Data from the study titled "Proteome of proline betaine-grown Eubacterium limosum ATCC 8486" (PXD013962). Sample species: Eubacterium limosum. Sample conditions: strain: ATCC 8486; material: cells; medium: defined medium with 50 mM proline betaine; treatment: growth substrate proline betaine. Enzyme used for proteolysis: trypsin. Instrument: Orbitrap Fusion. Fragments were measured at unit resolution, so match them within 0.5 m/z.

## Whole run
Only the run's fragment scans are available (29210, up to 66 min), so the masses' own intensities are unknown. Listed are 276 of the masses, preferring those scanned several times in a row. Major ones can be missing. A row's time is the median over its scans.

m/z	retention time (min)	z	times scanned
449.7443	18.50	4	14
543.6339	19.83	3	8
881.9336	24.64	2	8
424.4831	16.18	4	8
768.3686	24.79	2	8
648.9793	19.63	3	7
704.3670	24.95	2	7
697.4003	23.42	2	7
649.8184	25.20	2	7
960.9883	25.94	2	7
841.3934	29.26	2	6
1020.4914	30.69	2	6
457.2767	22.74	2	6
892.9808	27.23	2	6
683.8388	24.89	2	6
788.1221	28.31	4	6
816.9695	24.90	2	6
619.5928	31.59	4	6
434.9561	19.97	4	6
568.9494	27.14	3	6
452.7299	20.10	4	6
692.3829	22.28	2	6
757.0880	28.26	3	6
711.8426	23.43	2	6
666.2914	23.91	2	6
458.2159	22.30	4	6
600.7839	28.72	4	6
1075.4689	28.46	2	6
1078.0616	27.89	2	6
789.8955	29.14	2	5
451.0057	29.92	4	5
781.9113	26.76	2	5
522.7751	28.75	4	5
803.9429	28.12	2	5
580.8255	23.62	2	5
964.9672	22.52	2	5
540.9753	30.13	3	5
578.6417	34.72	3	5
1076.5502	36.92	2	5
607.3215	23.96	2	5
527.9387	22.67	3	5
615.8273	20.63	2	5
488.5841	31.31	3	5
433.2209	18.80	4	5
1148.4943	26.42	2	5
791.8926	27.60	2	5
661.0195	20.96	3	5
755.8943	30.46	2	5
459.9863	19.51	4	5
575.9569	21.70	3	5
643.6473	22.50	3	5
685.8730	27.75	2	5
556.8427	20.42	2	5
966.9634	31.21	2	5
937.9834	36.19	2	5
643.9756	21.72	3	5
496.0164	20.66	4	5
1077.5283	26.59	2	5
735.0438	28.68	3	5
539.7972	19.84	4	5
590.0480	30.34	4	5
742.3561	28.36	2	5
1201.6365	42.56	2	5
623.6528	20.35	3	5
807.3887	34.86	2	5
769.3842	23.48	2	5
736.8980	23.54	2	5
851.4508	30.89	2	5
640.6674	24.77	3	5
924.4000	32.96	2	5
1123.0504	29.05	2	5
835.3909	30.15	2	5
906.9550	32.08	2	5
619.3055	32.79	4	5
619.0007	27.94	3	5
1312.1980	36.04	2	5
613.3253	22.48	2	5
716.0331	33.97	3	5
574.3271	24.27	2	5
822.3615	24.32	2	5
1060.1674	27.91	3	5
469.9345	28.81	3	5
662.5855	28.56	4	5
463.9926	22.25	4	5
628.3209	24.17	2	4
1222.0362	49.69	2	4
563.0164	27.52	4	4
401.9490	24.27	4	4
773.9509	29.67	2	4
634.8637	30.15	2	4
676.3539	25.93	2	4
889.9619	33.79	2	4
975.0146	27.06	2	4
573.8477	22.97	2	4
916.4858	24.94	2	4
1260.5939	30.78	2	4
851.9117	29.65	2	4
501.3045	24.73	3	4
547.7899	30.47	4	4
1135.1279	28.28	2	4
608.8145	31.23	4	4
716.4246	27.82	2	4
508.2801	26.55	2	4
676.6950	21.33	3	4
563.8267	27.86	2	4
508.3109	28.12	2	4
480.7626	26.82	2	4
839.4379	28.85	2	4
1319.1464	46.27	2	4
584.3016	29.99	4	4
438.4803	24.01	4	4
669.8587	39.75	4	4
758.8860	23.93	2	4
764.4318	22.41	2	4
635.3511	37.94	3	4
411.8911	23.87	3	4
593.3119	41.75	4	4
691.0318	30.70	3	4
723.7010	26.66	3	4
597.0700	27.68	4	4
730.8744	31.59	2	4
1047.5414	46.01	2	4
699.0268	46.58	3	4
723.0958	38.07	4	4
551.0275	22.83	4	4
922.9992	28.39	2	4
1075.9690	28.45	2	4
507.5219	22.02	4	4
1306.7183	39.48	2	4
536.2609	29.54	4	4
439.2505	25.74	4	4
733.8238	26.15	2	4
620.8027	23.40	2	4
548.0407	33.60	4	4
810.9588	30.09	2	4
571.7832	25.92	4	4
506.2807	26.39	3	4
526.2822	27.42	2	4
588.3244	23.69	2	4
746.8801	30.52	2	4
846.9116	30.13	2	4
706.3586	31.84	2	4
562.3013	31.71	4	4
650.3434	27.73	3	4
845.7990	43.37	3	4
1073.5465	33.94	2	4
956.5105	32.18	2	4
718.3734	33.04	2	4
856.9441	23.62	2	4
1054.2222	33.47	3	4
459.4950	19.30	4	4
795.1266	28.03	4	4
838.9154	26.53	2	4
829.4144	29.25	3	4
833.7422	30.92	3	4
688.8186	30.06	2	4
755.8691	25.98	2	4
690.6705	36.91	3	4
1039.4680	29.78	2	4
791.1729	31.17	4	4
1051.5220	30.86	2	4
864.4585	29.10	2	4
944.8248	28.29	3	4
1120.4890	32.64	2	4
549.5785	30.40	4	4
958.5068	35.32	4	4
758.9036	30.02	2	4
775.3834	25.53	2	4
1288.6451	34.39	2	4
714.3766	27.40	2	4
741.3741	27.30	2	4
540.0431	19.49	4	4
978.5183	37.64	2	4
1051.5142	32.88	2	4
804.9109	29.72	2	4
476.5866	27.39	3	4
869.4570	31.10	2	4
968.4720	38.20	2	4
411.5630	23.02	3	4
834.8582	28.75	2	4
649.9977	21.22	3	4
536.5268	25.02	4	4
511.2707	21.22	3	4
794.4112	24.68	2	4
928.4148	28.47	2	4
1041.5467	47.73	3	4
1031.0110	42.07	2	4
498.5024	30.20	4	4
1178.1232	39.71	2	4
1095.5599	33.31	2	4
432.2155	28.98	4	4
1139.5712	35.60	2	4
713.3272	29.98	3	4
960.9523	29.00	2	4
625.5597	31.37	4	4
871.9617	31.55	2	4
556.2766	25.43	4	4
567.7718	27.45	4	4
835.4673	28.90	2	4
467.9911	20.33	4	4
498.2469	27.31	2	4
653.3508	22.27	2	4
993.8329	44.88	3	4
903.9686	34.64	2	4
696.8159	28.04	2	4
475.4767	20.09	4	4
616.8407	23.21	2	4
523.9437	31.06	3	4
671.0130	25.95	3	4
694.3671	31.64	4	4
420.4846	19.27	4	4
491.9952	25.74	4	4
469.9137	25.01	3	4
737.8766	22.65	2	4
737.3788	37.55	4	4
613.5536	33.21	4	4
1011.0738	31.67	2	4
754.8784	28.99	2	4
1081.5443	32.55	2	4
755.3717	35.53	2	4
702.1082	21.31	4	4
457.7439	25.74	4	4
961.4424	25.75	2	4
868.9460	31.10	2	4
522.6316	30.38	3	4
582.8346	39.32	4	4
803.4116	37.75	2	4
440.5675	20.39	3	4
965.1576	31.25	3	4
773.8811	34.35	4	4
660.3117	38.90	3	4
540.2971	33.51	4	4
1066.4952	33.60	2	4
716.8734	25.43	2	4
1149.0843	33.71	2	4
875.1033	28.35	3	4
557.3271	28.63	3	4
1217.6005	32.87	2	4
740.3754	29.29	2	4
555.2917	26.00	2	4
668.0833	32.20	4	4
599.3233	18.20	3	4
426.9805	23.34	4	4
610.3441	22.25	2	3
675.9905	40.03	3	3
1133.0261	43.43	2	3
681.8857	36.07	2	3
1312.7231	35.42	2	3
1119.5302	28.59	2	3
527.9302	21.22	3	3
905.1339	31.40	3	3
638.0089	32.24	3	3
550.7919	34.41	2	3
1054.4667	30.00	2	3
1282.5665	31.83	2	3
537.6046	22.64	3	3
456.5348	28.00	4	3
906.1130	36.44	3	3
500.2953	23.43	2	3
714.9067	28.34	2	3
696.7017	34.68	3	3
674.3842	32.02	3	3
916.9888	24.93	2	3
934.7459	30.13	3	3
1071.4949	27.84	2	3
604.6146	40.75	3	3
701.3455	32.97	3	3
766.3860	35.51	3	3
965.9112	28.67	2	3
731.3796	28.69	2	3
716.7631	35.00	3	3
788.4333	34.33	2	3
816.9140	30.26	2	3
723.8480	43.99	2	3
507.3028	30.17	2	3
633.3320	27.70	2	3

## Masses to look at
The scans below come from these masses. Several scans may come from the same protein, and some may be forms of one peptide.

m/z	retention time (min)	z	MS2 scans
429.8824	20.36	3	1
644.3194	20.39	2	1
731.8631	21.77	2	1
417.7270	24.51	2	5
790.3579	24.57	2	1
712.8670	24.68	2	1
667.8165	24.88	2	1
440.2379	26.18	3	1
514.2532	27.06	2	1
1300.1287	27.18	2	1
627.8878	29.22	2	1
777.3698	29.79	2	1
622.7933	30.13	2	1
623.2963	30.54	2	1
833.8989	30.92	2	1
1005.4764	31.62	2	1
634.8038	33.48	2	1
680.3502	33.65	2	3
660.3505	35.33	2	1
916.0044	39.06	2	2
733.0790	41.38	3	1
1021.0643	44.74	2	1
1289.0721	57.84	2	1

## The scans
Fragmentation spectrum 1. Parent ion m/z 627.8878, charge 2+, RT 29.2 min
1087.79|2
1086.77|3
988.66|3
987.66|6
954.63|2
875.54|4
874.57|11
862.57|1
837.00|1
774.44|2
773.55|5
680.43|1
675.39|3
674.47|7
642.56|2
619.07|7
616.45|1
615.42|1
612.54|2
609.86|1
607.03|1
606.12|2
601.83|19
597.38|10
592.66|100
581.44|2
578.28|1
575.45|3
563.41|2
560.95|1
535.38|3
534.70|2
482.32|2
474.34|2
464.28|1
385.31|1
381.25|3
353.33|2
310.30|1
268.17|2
What each peak is:
381.25 → b4
474.34 → y4
563.41 → b6-H2O
575.45 → y5
581.44 → b6
592.66 → y11++
619.07 → parent-H2O++
674.47 → y6
675.39 → y6 isotope
773.55 → y7
774.44 → y7 isotope
874.57 → y8
875.54 → y8 isotope
987.66 → y9
988.66 → y9 isotope
1086.77 → y10
1087.79 → y10 isotope
Possible identities:
#1 APVLTVVTVVEK (confidence 0.99)

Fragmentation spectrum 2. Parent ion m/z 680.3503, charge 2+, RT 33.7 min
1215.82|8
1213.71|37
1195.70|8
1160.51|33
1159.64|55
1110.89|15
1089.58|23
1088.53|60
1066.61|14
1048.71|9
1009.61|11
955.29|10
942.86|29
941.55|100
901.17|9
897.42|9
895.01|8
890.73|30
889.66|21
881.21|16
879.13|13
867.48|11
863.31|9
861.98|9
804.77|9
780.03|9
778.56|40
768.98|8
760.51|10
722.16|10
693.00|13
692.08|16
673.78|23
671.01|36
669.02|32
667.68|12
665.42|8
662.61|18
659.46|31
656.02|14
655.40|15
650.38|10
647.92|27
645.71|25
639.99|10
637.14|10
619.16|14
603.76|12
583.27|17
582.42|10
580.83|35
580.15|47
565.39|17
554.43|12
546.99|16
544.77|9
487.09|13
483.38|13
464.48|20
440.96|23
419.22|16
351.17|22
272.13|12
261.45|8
What each peak is:
272.13 → b3
351.17 → y3
419.22 → b4
464.48 → y4
554.43 → a5
580.15 → y10++
582.42 → b5
637.14 → y11++
650.38 → y6
671.01 → parent-H2O++
760.51 → y7-H2O
778.56 → y7
941.55 → y8
1009.61 → b9
1048.71 → b10-H2O
1066.61 → b10
1088.53 → y9
1089.58 → y9 isotope
1159.64 → y10
1160.51 → y10 isotope
1195.70 → b11-H2O
1213.71 → b11
Possible identities:
#1 SLAFYQDALGFK (confidence 0.99)

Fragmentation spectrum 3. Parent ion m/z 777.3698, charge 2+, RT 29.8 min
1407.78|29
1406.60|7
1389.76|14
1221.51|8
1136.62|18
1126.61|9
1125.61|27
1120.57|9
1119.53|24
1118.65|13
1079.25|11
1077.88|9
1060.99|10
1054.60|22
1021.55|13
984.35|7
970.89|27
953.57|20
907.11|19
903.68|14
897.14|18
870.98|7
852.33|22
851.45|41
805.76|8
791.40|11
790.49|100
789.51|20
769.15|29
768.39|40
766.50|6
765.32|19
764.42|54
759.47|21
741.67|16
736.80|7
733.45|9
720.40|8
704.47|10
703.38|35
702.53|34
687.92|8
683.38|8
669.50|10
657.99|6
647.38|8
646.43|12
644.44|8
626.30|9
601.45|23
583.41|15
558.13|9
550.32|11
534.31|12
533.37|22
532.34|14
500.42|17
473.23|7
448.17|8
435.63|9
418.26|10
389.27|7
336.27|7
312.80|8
What each peak is:
336.27 → b3
418.26 → y4
533.37 → y5
646.43 → y6
703.38 → y7
704.47 → y7 isotope
764.42 → b7
765.32 → b7 isotope
768.39 → parent-H2O++
790.49 → y8
791.40 → y8 isotope
851.45 → b8
852.33 → b8 isotope
903.68 → y9
1021.55 → b10
1118.65 → b11-H2O
1119.53 → y11 or b11-NH3
1136.62 → b11
1389.76 → b14-H2O
1407.78 → b14
Possible identities:
#1 GYDVTDLSGLDN[+0.9840]GVK (confidence 0.95)

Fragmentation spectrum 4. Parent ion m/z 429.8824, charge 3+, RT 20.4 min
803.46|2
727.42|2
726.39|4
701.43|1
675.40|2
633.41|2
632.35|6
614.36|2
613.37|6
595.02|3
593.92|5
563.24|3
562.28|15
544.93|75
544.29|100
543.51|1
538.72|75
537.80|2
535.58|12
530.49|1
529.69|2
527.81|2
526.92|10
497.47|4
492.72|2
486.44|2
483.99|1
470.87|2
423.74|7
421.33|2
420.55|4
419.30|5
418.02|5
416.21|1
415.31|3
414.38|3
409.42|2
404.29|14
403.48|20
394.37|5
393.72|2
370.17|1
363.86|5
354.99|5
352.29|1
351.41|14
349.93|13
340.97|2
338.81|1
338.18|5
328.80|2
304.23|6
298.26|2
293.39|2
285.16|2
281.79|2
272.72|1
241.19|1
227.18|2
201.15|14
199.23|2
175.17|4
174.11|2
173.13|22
What each peak is:
173.13 → a2
175.17 → y1
201.15 → b2
304.23 → y2
338.18 → y5++
363.86 → b7++
415.31 → y3-H2O
535.58 → y9-H2O++
544.29 → y9++
562.28 → y4
563.24 → y4 isotope
593.92 → y10++
613.37 → b6
614.36 → b6 isotope
675.40 → y5
726.39 → b7
727.42 → b7 isotope
803.46 → y7
Possible identities:
#1 TVFHGAIEEER (confidence 0.99)

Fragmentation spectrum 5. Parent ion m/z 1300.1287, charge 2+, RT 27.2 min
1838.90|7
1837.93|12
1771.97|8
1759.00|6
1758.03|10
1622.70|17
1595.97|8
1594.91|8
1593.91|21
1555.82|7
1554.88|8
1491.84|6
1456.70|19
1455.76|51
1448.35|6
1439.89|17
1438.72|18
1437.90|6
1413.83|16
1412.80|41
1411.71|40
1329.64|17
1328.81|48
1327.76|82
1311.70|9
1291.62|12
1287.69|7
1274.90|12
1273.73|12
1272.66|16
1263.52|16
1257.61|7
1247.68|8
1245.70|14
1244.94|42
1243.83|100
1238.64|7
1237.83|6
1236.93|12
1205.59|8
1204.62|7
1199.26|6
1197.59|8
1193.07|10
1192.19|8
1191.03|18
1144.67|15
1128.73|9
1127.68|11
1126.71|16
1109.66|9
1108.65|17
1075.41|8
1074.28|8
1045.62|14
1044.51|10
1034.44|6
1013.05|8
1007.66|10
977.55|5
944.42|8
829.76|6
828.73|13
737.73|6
What each peak is:
828.73 → y16++ or y8
944.42 → b9
1044.51 → y10
1045.62 → b10
1126.71 → b11-H2O
1144.67 → b11
1272.66 → b12
1273.73 → b12 isotope
1327.76 → y13
1328.81 → y13 isotope
1437.90 → y14-H2O
1438.72 → y14-NH3
1439.89 → y14-NH3 isotope
1455.76 → y14
1456.70 → y14 isotope
1554.88 → y15
1555.82 → b15
1771.97 → b17
Possible identities:
#1 EGNEITAQTTVQPGETDGNLIAANR (confidence 0.90)

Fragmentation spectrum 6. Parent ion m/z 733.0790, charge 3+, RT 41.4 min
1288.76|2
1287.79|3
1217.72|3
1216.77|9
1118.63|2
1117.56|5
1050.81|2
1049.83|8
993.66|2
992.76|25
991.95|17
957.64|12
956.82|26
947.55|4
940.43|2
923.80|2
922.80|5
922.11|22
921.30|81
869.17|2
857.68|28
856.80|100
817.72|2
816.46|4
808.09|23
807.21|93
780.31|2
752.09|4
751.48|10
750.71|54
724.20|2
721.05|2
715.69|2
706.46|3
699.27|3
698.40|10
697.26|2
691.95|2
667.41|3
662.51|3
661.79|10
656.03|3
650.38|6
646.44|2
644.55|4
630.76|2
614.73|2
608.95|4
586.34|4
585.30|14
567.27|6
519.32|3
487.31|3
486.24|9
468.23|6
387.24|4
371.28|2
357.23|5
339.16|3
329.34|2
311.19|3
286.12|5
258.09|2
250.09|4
What each peak is:
258.09 → a3
286.12 → b3
339.16 → b4-H2O
357.23 → b4
468.23 → b5-H2O
486.24 → b5
487.31 → b5 isotope
567.27 → b6-H2O
585.30 → b6
586.34 → b6 isotope
661.79 → y19+++
698.40 → b7
699.27 → b7 isotope
750.71 → y14++
807.21 → y15++
856.80 → y16++
921.30 → y17++
956.82 → y18++
991.95 → y19++
1049.83 → y20++
Possible identities:
#1 VDAAEVLPAVAALGFIDELKR (confidence 0.90)

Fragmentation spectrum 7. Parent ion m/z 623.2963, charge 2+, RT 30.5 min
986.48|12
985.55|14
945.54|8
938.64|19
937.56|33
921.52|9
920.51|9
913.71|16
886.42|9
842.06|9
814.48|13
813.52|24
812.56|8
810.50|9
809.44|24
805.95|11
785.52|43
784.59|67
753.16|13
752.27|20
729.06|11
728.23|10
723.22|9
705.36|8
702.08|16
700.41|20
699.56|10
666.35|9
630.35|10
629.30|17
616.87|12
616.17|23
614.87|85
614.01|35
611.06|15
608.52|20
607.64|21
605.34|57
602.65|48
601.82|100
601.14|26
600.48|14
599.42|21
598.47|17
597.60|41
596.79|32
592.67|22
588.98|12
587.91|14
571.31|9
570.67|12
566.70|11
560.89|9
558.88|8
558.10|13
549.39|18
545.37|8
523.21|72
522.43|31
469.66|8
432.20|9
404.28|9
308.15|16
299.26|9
What each peak is:
308.15 → b2
469.66 → y8++
522.43 → y4
549.39 → y9++
614.01 → parent-H2O++
705.36 → b6-H2O
723.22 → b6
752.27 → y6
753.16 → y6 isotope
809.44 → y7
810.50 → y7 isotope
920.51 → y8-NH3
937.56 → y8
938.64 → y8 isotope
985.55 → b8
Possible identities:
#1 FC[+57.0215]QGMVFDLK as its M+1 isotope (confidence 0.75)
#2 anything else (confidence 0.25)

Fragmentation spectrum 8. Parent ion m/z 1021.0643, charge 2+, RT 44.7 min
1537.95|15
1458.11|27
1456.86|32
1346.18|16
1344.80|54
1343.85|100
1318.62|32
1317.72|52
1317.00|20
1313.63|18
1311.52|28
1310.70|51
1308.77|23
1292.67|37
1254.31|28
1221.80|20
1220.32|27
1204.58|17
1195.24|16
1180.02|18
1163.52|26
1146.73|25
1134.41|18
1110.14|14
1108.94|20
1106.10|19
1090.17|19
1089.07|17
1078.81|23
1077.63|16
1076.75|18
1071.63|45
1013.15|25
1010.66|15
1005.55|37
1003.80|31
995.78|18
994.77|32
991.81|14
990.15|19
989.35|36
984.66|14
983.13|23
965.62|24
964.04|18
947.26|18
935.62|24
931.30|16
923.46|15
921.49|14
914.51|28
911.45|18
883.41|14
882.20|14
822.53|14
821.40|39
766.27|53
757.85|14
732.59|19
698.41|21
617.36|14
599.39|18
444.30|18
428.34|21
What each peak is:
599.39 → y5-H2O
617.36 → y5
698.41 → b7
821.40 → y7
822.53 → y7 isotope
965.62 → b10
1005.55 → y9
1076.75 → y10
1077.63 → y10 isotope
1343.85 → y13
1344.80 → y13 isotope
1456.86 → y14
1537.95 → b16
Possible identities:
#1 VDAAEVLPAVAALGFIDELK (confidence 0.90)

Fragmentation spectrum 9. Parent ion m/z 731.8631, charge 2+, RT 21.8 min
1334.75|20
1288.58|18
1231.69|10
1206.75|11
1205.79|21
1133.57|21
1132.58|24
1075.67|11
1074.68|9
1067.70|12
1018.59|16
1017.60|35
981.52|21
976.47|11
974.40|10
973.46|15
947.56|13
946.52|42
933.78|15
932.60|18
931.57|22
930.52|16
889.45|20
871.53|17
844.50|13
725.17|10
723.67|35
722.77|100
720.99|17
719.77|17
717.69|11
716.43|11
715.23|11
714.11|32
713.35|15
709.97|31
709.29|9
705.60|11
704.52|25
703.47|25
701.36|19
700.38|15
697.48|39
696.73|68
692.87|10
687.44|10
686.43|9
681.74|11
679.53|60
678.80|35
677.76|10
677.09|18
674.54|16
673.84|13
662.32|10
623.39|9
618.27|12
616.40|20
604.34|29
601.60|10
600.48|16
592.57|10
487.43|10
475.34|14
What each peak is:
487.43 → y4
600.48 → y5
716.43 → b6-H2O
722.77 → parent-H2O++
844.50 → y7
973.46 → y8
974.40 → y8 isotope
976.47 → b8
1074.68 → y9
1205.79 → y10
1206.75 → y10 isotope
1288.58 → b11
1334.75 → y11
Possible identities:
#1 KEMTEDEIIQAR (confidence 0.99)

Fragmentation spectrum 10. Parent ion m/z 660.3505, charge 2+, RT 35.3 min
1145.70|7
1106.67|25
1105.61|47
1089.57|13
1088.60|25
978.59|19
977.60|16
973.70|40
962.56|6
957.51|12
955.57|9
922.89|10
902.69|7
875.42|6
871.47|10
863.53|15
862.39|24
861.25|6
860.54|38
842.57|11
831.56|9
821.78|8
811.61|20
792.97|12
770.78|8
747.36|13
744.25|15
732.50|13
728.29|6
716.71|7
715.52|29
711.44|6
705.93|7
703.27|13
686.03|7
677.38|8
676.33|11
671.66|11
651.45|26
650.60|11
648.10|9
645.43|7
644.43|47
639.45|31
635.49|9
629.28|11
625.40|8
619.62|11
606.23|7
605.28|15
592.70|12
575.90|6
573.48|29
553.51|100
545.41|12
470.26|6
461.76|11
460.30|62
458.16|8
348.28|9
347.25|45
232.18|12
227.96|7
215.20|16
What each peak is:
215.20 → b2
232.18 → y2
347.25 → y3
458.16 → b4
460.30 → y4
553.51 → y10++
573.48 → y5
605.28 → b5
606.23 → b5 isotope
644.43 → y6
645.43 → y6 isotope
651.45 → parent-H2O++
676.33 → b6
715.52 → y7
716.71 → y7 isotope
747.36 → b7
842.57 → b8-H2O
860.54 → b8
862.39 → y8
863.53 → y8 isotope
955.57 → b9-H2O
973.70 → b9
977.60 → y9
1088.60 → b10
1089.57 → b10 isotope
1105.61 → y10
1106.67 → y10 isotope
1145.70 → b11
Possible identities:
#1 TIQDFAALLDGR (confidence 0.99)

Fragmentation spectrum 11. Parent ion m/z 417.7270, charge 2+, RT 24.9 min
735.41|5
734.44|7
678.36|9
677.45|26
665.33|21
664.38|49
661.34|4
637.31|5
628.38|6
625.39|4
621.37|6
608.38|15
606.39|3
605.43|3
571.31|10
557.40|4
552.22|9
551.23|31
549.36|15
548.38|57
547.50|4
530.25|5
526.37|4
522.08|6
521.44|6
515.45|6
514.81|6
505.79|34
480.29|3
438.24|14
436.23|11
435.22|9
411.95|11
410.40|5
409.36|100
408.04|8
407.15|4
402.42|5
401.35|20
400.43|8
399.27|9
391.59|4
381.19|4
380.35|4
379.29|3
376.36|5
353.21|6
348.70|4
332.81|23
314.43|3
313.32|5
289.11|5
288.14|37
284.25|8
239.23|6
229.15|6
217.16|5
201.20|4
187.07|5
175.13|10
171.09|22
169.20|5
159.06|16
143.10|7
What each peak is: none
Possible identities: none found

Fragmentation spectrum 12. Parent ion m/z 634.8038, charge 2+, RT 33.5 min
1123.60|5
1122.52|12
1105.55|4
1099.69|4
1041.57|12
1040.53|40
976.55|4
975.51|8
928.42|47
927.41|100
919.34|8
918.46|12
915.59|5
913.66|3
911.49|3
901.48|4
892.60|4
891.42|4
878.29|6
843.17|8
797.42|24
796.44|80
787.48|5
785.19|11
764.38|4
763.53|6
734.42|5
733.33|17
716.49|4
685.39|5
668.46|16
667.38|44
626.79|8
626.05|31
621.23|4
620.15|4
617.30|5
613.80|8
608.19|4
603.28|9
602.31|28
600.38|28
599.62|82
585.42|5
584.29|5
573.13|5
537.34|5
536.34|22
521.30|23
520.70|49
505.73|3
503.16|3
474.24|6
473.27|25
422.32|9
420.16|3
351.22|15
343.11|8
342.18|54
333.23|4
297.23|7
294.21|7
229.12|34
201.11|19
What each peak is:
201.11 → a2
229.12 → b2
294.21 → y2
333.23 → y3-H2O
342.18 → b3
351.22 → y3
422.32 → y4
473.27 → b4
474.24 → b4 isotope
520.70 → y9++
536.34 → y5
537.34 → y5 isotope
584.29 → b5-H2O
602.31 → b5
603.28 → b5 isotope
626.05 → parent-H2O++
626.79 → parent-NH3++
667.38 → y6
668.46 → y6 isotope
733.33 → b6
734.42 → b6 isotope
796.44 → y7
797.42 → y7 isotope
901.48 → b8-NH3
918.46 → b8
919.34 → b8 isotope
927.41 → y8
928.42 → y8 isotope
975.51 → b9
976.55 → b9 isotope
1040.53 → y9
1041.57 → y9 isotope
1105.55 → b10-NH3
1122.52 → b10
1123.60 → b10 isotope
Possible identities:
#1 DLLMEMNAGFK (confidence 0.99)

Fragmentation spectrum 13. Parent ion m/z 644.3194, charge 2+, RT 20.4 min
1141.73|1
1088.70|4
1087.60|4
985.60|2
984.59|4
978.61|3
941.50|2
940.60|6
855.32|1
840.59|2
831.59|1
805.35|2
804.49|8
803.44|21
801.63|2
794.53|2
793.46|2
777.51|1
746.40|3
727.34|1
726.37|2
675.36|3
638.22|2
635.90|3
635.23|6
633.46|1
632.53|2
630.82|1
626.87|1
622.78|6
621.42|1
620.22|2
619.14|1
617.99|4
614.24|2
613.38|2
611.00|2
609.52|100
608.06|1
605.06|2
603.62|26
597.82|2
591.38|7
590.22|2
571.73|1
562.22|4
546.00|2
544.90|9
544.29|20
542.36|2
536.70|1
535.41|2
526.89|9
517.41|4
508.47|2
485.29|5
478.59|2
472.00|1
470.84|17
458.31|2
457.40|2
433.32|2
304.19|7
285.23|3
Same neutral mass as scan 4, at another charge and at about the same time. Recurring here: that scan's b6, b7, y2, y4, y5 and y7.
What each peak is:
304.19 → y2
470.84 → y8++
485.29 → b4
544.29 → y4-H2O or y9++
562.22 → y4
613.38 → b6
675.36 → y5
726.37 → b7
727.34 → b7 isotope
746.40 → y6
803.44 → y7
804.49 → y7 isotope
940.60 → y8
941.50 → y8 isotope
984.59 → b9
985.60 → b9 isotope
1087.60 → y9
1088.70 → y9 isotope
Possible identities:
#1 TVFHGAIEEER (confidence 0.99)

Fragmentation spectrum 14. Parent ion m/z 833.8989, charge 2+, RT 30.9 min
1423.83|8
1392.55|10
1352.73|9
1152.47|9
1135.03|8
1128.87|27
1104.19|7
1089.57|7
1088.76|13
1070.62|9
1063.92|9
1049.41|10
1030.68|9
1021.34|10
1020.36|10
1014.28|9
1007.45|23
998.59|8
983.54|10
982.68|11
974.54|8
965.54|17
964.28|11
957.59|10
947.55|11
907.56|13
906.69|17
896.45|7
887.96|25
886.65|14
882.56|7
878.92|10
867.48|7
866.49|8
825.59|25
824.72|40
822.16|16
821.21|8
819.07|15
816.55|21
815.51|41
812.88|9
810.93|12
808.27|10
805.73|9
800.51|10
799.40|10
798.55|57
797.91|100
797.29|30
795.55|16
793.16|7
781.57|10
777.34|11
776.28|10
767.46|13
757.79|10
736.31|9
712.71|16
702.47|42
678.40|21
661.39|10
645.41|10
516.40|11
What each peak is:
516.40 → y4
645.41 → y5
702.47 → y6
798.55 → y7-NH3
799.40 → y7-NH3 isotope
815.51 → y7
816.55 → y7 isotope
824.72 → parent-H2O++
886.65 → y8
947.55 → b9-H2O
965.54 → b9
1070.62 → y10-H2O
1088.76 → y10
1089.57 → y10 isotope
1423.83 → y13
Possible identities:
#1 DQSTFDSALGELQQK (confidence 0.99)

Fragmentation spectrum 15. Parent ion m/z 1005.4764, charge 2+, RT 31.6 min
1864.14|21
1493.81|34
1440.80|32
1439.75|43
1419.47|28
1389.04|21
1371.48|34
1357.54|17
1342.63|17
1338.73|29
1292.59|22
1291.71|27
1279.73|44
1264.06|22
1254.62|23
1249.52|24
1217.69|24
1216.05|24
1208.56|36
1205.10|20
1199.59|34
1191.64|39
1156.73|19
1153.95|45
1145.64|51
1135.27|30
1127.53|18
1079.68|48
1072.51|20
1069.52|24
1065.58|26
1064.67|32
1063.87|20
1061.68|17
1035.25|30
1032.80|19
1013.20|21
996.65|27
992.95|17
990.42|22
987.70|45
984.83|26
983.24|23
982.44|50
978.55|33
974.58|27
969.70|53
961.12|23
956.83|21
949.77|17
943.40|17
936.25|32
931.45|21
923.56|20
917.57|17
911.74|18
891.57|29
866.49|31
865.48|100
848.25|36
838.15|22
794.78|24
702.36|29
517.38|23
What each peak is:
517.38 → y5
702.36 → y7
865.48 → y8
866.49 → y8 isotope
891.57 → y16++
931.45 → b8
978.55 → y9
996.65 → parent-H2O++
1061.68 → y10-H2O
1079.68 → y10
1127.53 → b10-H2O
1145.64 → b10
1208.56 → y11
1279.73 → y12
1291.71 → b11-NH3
1292.59 → b11-NH3 isotope
1439.75 → y13
1440.80 → y13 isotope
1493.81 → b13
1864.14 → b17
Possible identities:
#1 LDVDQC[+57.0215]AETIYNAGVDVK (confidence 0.99)

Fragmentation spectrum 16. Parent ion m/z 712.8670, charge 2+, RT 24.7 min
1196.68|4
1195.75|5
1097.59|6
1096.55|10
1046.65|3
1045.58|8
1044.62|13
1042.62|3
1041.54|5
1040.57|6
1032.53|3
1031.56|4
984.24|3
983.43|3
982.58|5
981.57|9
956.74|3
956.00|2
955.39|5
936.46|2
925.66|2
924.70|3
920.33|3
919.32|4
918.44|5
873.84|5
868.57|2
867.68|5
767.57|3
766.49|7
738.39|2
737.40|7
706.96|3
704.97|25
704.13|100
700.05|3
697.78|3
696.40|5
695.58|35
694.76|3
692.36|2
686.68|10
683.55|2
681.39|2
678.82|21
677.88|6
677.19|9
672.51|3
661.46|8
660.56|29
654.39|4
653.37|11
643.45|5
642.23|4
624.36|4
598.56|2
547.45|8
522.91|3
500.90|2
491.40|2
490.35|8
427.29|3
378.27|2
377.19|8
What each peak is:
377.19 → y3
378.27 → y3 isotope
427.29 → b4-NH3
490.35 → y4
642.23 → b7-NH3
653.37 → y5
654.39 → y5 isotope
704.13 → parent-H2O++
766.49 → y6
767.57 → y6 isotope
918.44 → b9-NH3
919.32 → b9-NH3 isotope
981.57 → y9
982.58 → y9 isotope
1031.56 → b10-NH3
1032.53 → b10-NH3 isotope
1096.55 → y10
1097.59 → y10 isotope
Possible identities:
#1 QTVDGGTLYITEK (confidence 0.99)

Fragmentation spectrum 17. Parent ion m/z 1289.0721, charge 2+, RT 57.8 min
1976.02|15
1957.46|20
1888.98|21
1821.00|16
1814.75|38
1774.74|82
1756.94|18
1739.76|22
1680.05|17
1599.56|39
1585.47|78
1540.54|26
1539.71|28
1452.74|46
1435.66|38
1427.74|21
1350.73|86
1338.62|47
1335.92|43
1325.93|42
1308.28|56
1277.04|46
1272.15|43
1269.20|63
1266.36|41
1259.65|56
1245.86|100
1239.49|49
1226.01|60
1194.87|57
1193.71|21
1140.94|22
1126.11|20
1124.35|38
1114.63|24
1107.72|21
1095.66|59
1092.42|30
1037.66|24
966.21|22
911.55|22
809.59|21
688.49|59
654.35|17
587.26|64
What each peak is: none
Possible identities: no confident match

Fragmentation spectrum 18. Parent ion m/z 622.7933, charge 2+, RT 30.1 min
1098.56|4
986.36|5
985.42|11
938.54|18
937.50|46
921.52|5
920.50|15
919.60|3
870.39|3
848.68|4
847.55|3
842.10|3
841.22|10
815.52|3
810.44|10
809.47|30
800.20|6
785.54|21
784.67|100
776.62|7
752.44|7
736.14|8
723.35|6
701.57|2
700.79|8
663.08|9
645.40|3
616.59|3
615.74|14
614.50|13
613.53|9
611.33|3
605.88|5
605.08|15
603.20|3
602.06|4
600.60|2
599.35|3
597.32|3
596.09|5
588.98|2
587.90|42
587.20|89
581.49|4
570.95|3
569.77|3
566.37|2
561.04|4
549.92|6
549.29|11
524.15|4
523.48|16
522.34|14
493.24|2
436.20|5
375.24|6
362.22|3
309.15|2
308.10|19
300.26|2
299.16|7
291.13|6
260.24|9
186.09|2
What each peak is:
260.24 → y2
308.10 → b2
375.24 → y3
436.20 → b3
493.24 → b4
522.34 → y4
549.29 → y9++
723.35 → b6
752.44 → y6
809.47 → y7
810.44 → y7 isotope
870.39 → b7
919.60 → y8-H2O
920.50 → y8-NH3
921.52 → y8-NH3 isotope
937.50 → y8
938.54 → y8 isotope
985.42 → b8
986.36 → b8 isotope
1098.56 → b9
Possible identities:
#1 FC[+57.0215]QGMVFDLK (confidence 0.99)

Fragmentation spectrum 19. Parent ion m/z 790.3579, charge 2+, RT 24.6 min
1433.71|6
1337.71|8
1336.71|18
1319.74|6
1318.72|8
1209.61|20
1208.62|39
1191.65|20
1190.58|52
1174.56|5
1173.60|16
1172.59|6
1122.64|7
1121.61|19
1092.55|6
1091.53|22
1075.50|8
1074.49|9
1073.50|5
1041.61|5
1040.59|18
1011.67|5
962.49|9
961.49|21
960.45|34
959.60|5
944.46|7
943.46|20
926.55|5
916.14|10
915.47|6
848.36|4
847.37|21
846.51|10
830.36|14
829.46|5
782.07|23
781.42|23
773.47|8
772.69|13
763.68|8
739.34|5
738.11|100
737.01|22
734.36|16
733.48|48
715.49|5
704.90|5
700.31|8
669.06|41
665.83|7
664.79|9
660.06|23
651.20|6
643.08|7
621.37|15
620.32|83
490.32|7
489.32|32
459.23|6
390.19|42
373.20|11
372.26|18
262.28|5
What each peak is:
262.28 → y2
372.26 → b3 or y3-H2O
390.19 → y3
459.23 → b4
489.32 → y4
490.32 → y4 isotope
620.32 → y5
621.37 → y5 isotope
660.06 → y11-H2O++
669.06 → y11++
715.49 → y6-H2O
733.48 → y6
781.42 → parent-H2O++
830.36 → b7-NH3
846.51 → y7
847.37 → b7
848.36 → b7 isotope
943.46 → b8-NH3
960.45 → b8
1073.50 → b9-H2O
1074.49 → b9-NH3
1075.50 → b9-NH3 isotope
1091.53 → b9
1092.55 → b9 isotope
1121.61 → y9
1122.64 → y9 isotope
1172.59 → b10-H2O
1173.60 → b10-NH3
1174.56 → b10-NH3 isotope
1190.58 → b10
1191.65 → b10 isotope
1208.62 → y10
1209.61 → y10 isotope
1318.72 → b11 or y11-H2O
1336.71 → y11
1337.71 → y11 isotope
1433.71 → b12
Possible identities:
#1 NEQSC[+57.0215]DIIMVQDK (confidence 0.99)

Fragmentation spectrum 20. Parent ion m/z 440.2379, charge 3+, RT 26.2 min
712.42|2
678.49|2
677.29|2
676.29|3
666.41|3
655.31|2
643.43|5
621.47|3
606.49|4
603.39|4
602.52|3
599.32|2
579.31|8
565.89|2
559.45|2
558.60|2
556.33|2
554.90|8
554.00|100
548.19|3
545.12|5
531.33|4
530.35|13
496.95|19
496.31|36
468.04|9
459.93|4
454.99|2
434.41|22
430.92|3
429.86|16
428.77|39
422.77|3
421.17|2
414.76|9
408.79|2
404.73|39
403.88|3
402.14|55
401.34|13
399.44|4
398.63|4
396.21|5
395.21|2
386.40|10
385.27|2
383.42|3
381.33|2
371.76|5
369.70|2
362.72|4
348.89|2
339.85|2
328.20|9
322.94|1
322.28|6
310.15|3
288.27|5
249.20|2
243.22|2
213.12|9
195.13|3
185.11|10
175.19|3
What each peak is:
175.19 → y1
185.11 → a2
195.13 → b2-H2O
213.12 → b2
288.27 → y2
310.15 → b3-H2O
322.28 → y5++
328.20 → b3
385.27 → b4
386.40 → y6++ or b7-H2O++
401.34 → y3
402.14 → y10+++
434.41 → parent-H2O+++
468.04 → y7++
496.31 → y8++
530.35 → y4
531.33 → y4 isotope
548.19 → b5
554.00 → y9++
602.52 → y10++
643.43 → y5
676.29 → b6
677.29 → b6 isotope
Possible identities:
#1 DPDGYKIEIIR (confidence 0.99)

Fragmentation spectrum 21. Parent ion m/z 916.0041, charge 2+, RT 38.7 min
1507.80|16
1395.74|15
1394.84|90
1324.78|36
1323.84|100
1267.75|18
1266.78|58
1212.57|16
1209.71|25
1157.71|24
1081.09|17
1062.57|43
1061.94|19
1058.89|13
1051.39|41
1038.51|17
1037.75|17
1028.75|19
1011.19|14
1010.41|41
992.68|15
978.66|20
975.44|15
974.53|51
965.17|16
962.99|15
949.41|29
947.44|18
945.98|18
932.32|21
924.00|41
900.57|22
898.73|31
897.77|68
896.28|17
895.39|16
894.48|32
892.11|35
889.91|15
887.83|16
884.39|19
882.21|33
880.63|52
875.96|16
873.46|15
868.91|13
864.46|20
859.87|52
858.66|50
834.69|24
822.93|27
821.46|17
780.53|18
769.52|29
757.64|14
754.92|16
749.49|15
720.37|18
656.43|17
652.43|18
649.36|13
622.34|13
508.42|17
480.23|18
What each peak is:
508.42 → b5
622.34 → b7
649.36 → y5
720.37 → y6
769.52 → b8
821.46 → y7
859.87 → y16++
864.46 → b9-H2O
949.41 → y8
992.68 → b10-H2O
1010.41 → b10
1062.57 → y9
1209.71 → y10
1266.78 → y11
1267.75 → y11 isotope
1323.84 → y12
1324.78 → y12 isotope
1394.84 → y13
1395.74 → y13 isotope
1507.80 → y14
Possible identities:
#1 IPLLAGGFIQTAEMIEK (confidence 0.99)

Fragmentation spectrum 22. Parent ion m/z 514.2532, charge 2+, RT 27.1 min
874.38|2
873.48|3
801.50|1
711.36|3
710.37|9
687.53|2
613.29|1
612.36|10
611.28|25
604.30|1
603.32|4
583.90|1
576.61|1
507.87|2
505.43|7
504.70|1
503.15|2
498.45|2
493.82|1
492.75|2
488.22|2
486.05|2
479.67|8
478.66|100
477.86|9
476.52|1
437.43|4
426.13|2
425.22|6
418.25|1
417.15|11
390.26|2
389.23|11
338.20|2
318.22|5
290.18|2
What each peak is:
318.22 → b3
338.20 → y2
389.23 → a4
417.15 → b4
418.25 → b4 isotope
425.22 → y3
426.13 → y3 isotope
437.43 → y6++
505.43 → parent-H2O++
603.32 → b5
604.30 → b5 isotope
611.28 → y4
612.36 → y4 isotope
710.37 → y5
711.36 → y5 isotope
873.48 → y6
874.38 → y6 isotope
Possible identities:
#1 GPYVWSYR (confidence 0.99)

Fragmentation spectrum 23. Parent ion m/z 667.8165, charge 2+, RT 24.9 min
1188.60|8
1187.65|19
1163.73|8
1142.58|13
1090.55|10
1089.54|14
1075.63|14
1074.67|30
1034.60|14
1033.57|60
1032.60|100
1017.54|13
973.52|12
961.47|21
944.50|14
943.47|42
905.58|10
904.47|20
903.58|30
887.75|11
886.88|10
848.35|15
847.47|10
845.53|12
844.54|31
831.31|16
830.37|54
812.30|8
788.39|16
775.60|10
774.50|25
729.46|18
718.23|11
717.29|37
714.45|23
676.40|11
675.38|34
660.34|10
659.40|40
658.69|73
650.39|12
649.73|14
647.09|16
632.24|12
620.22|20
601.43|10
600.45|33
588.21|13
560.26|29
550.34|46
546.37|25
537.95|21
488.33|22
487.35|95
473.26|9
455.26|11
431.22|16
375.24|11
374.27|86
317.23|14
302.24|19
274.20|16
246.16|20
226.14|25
Compared with scan 9, the neutral mass is about 128.09 Da lighter. Shared peaks include that scan's y4, y5, y7, y8 and y9. Moved by the same mass: scan 9's b8 to 848.35 (b7 here).
What each peak is:
246.16 → y2
374.27 → y3
375.24 → y3 isotope
473.26 → b4-H2O
487.35 → y4
488.33 → y4 isotope
537.95 → y9++
588.21 → b5-H2O
600.45 → y5
601.43 → y5 isotope
658.69 → parent-H2O++
717.29 → b6-H2O
718.23 → b6-H2O isotope
729.46 → y6
830.37 → b7-H2O
831.31 → b7-H2O isotope
844.54 → y7
845.53 → y7 isotope
848.35 → b7
943.47 → b8-H2O
944.50 → b8-H2O isotope
961.47 → b8
973.52 → y8
1074.67 → y9
1075.63 → y9 isotope
1089.54 → b9
1090.55 → b9 isotope
1142.58 → b10-H2O
1187.65 → y10-H2O
Possible identities:
#1 EMTEDEIIQAR (confidence 0.99)

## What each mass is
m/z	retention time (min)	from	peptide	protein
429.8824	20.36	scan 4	TVFHGAIEEER	Uncharacterized protein (A0AAC9W3Z3)
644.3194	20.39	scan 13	TVFHGAIEEER	Uncharacterized protein (A0AAC9W3Z3)
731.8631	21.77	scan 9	KEMTEDEIIQAR	Uncharacterized protein (A0AAC9W3Z3)
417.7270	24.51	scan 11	unknown	-
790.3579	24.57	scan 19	NEQSC[+57.0215]DIIMVQDK	Nitroreductase family protein (A0AAC9W3F1)
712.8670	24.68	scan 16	QTVDGGTLYITEK	Uncharacterized protein (A0AAC9W3Z3)
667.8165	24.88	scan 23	EMTEDEIIQAR	Uncharacterized protein (A0AAC9W3Z3)
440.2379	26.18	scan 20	DPDGYKIEIIR	Aldoketomutase (A0AAC9QXZ1)
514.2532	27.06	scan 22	GPYVWSYR	Uncharacterized protein (A0AAC9W3Z3)
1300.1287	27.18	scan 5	EGNEITAQTTVQPGETDGNLIAANR	G5 domain-containing protein (A0AAC9W3D7)
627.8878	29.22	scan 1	APVLTVVTVVEK	G5 domain-containing protein (A0AAC9W3D7)
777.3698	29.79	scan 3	GYDVTDLSGLDN[+0.9840]GVK	Aldoketomutase (A0AAC9QXZ1)
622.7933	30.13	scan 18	FC[+57.0215]QGMVFDLK	Uncharacterized protein (A0AAC9W3Z3)
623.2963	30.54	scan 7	FC[+57.0215]QGMVFDLK as its M+1 isotope (uncertain)	Uncharacterized protein (A0AAC9W3Z3), if the peptide is right
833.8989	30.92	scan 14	DQSTFDSALGELQQK	G5 domain-containing protein (A0AAC9W3D7)
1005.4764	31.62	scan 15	LDVDQC[+57.0215]AETIYNAGVDVK	G5 domain-containing protein (A0AAC9W3D7)
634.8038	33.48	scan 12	DLLMEMNAGFK	Nitroreductase family protein (A0AAC9W3F1)
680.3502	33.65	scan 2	SLAFYQDALGFK	Aldoketomutase (A0AAC9QXZ1)
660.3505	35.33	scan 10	TIQDFAALLDGR	Uncharacterized protein (A0AAC9W3Z3)
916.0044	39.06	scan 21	IPLLAGGFIQTAEMIEK	Glycerol-3-phosphate responsive antiterminator (A0AAC9QYH5)
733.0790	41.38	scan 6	VDAAEVLPAVAALGFIDELKR	Glycerol-3-phosphate responsive antiterminator (A0AAC9QYH5)
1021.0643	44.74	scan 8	VDAAEVLPAVAALGFIDELK	Glycerol-3-phosphate responsive antiterminator (A0AAC9QYH5)
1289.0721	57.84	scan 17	unknown	-

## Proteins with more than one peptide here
- Scans 1, 5, 14 and 15: 4 peptides of G5 domain-containing protein (B2M23_10575, A0AAC9W3D7). These scans cover residues 75-89, 117-134, 208-232 and 263-274 of its 492 residues.
- Scans 2, 3 and 20: 3 peptides of Aldoketomutase (B2M23_20535, A0AAC9QXZ1). These scans cover residues 19-30, 95-109 and 116-126 of its 128 residues.
- Scans 4, 9, 10, 13, 16, 18, 22 and 23: 7 peptides of Uncharacterized protein (B2M23_13945, A0AAC9W3Z3). These scans cover residues 3-14, 18-29, 44-67, 97-104 and 125-134 of its 137 residues. Scan 7 may belong here too.
- Scans 6, 8 and 21: 3 peptides of Glycerol-3-phosphate responsive antiterminator (B2M23_20670, A0AAC9QYH5). These scans cover residues 127-147 and 151-167 of its 184 residues.
- Scans 12 and 19: 2 peptides of Nitroreductase family protein (B2M23_10825, A0AAC9W3F1). These scans cover residues 49-72 of its 188 residues.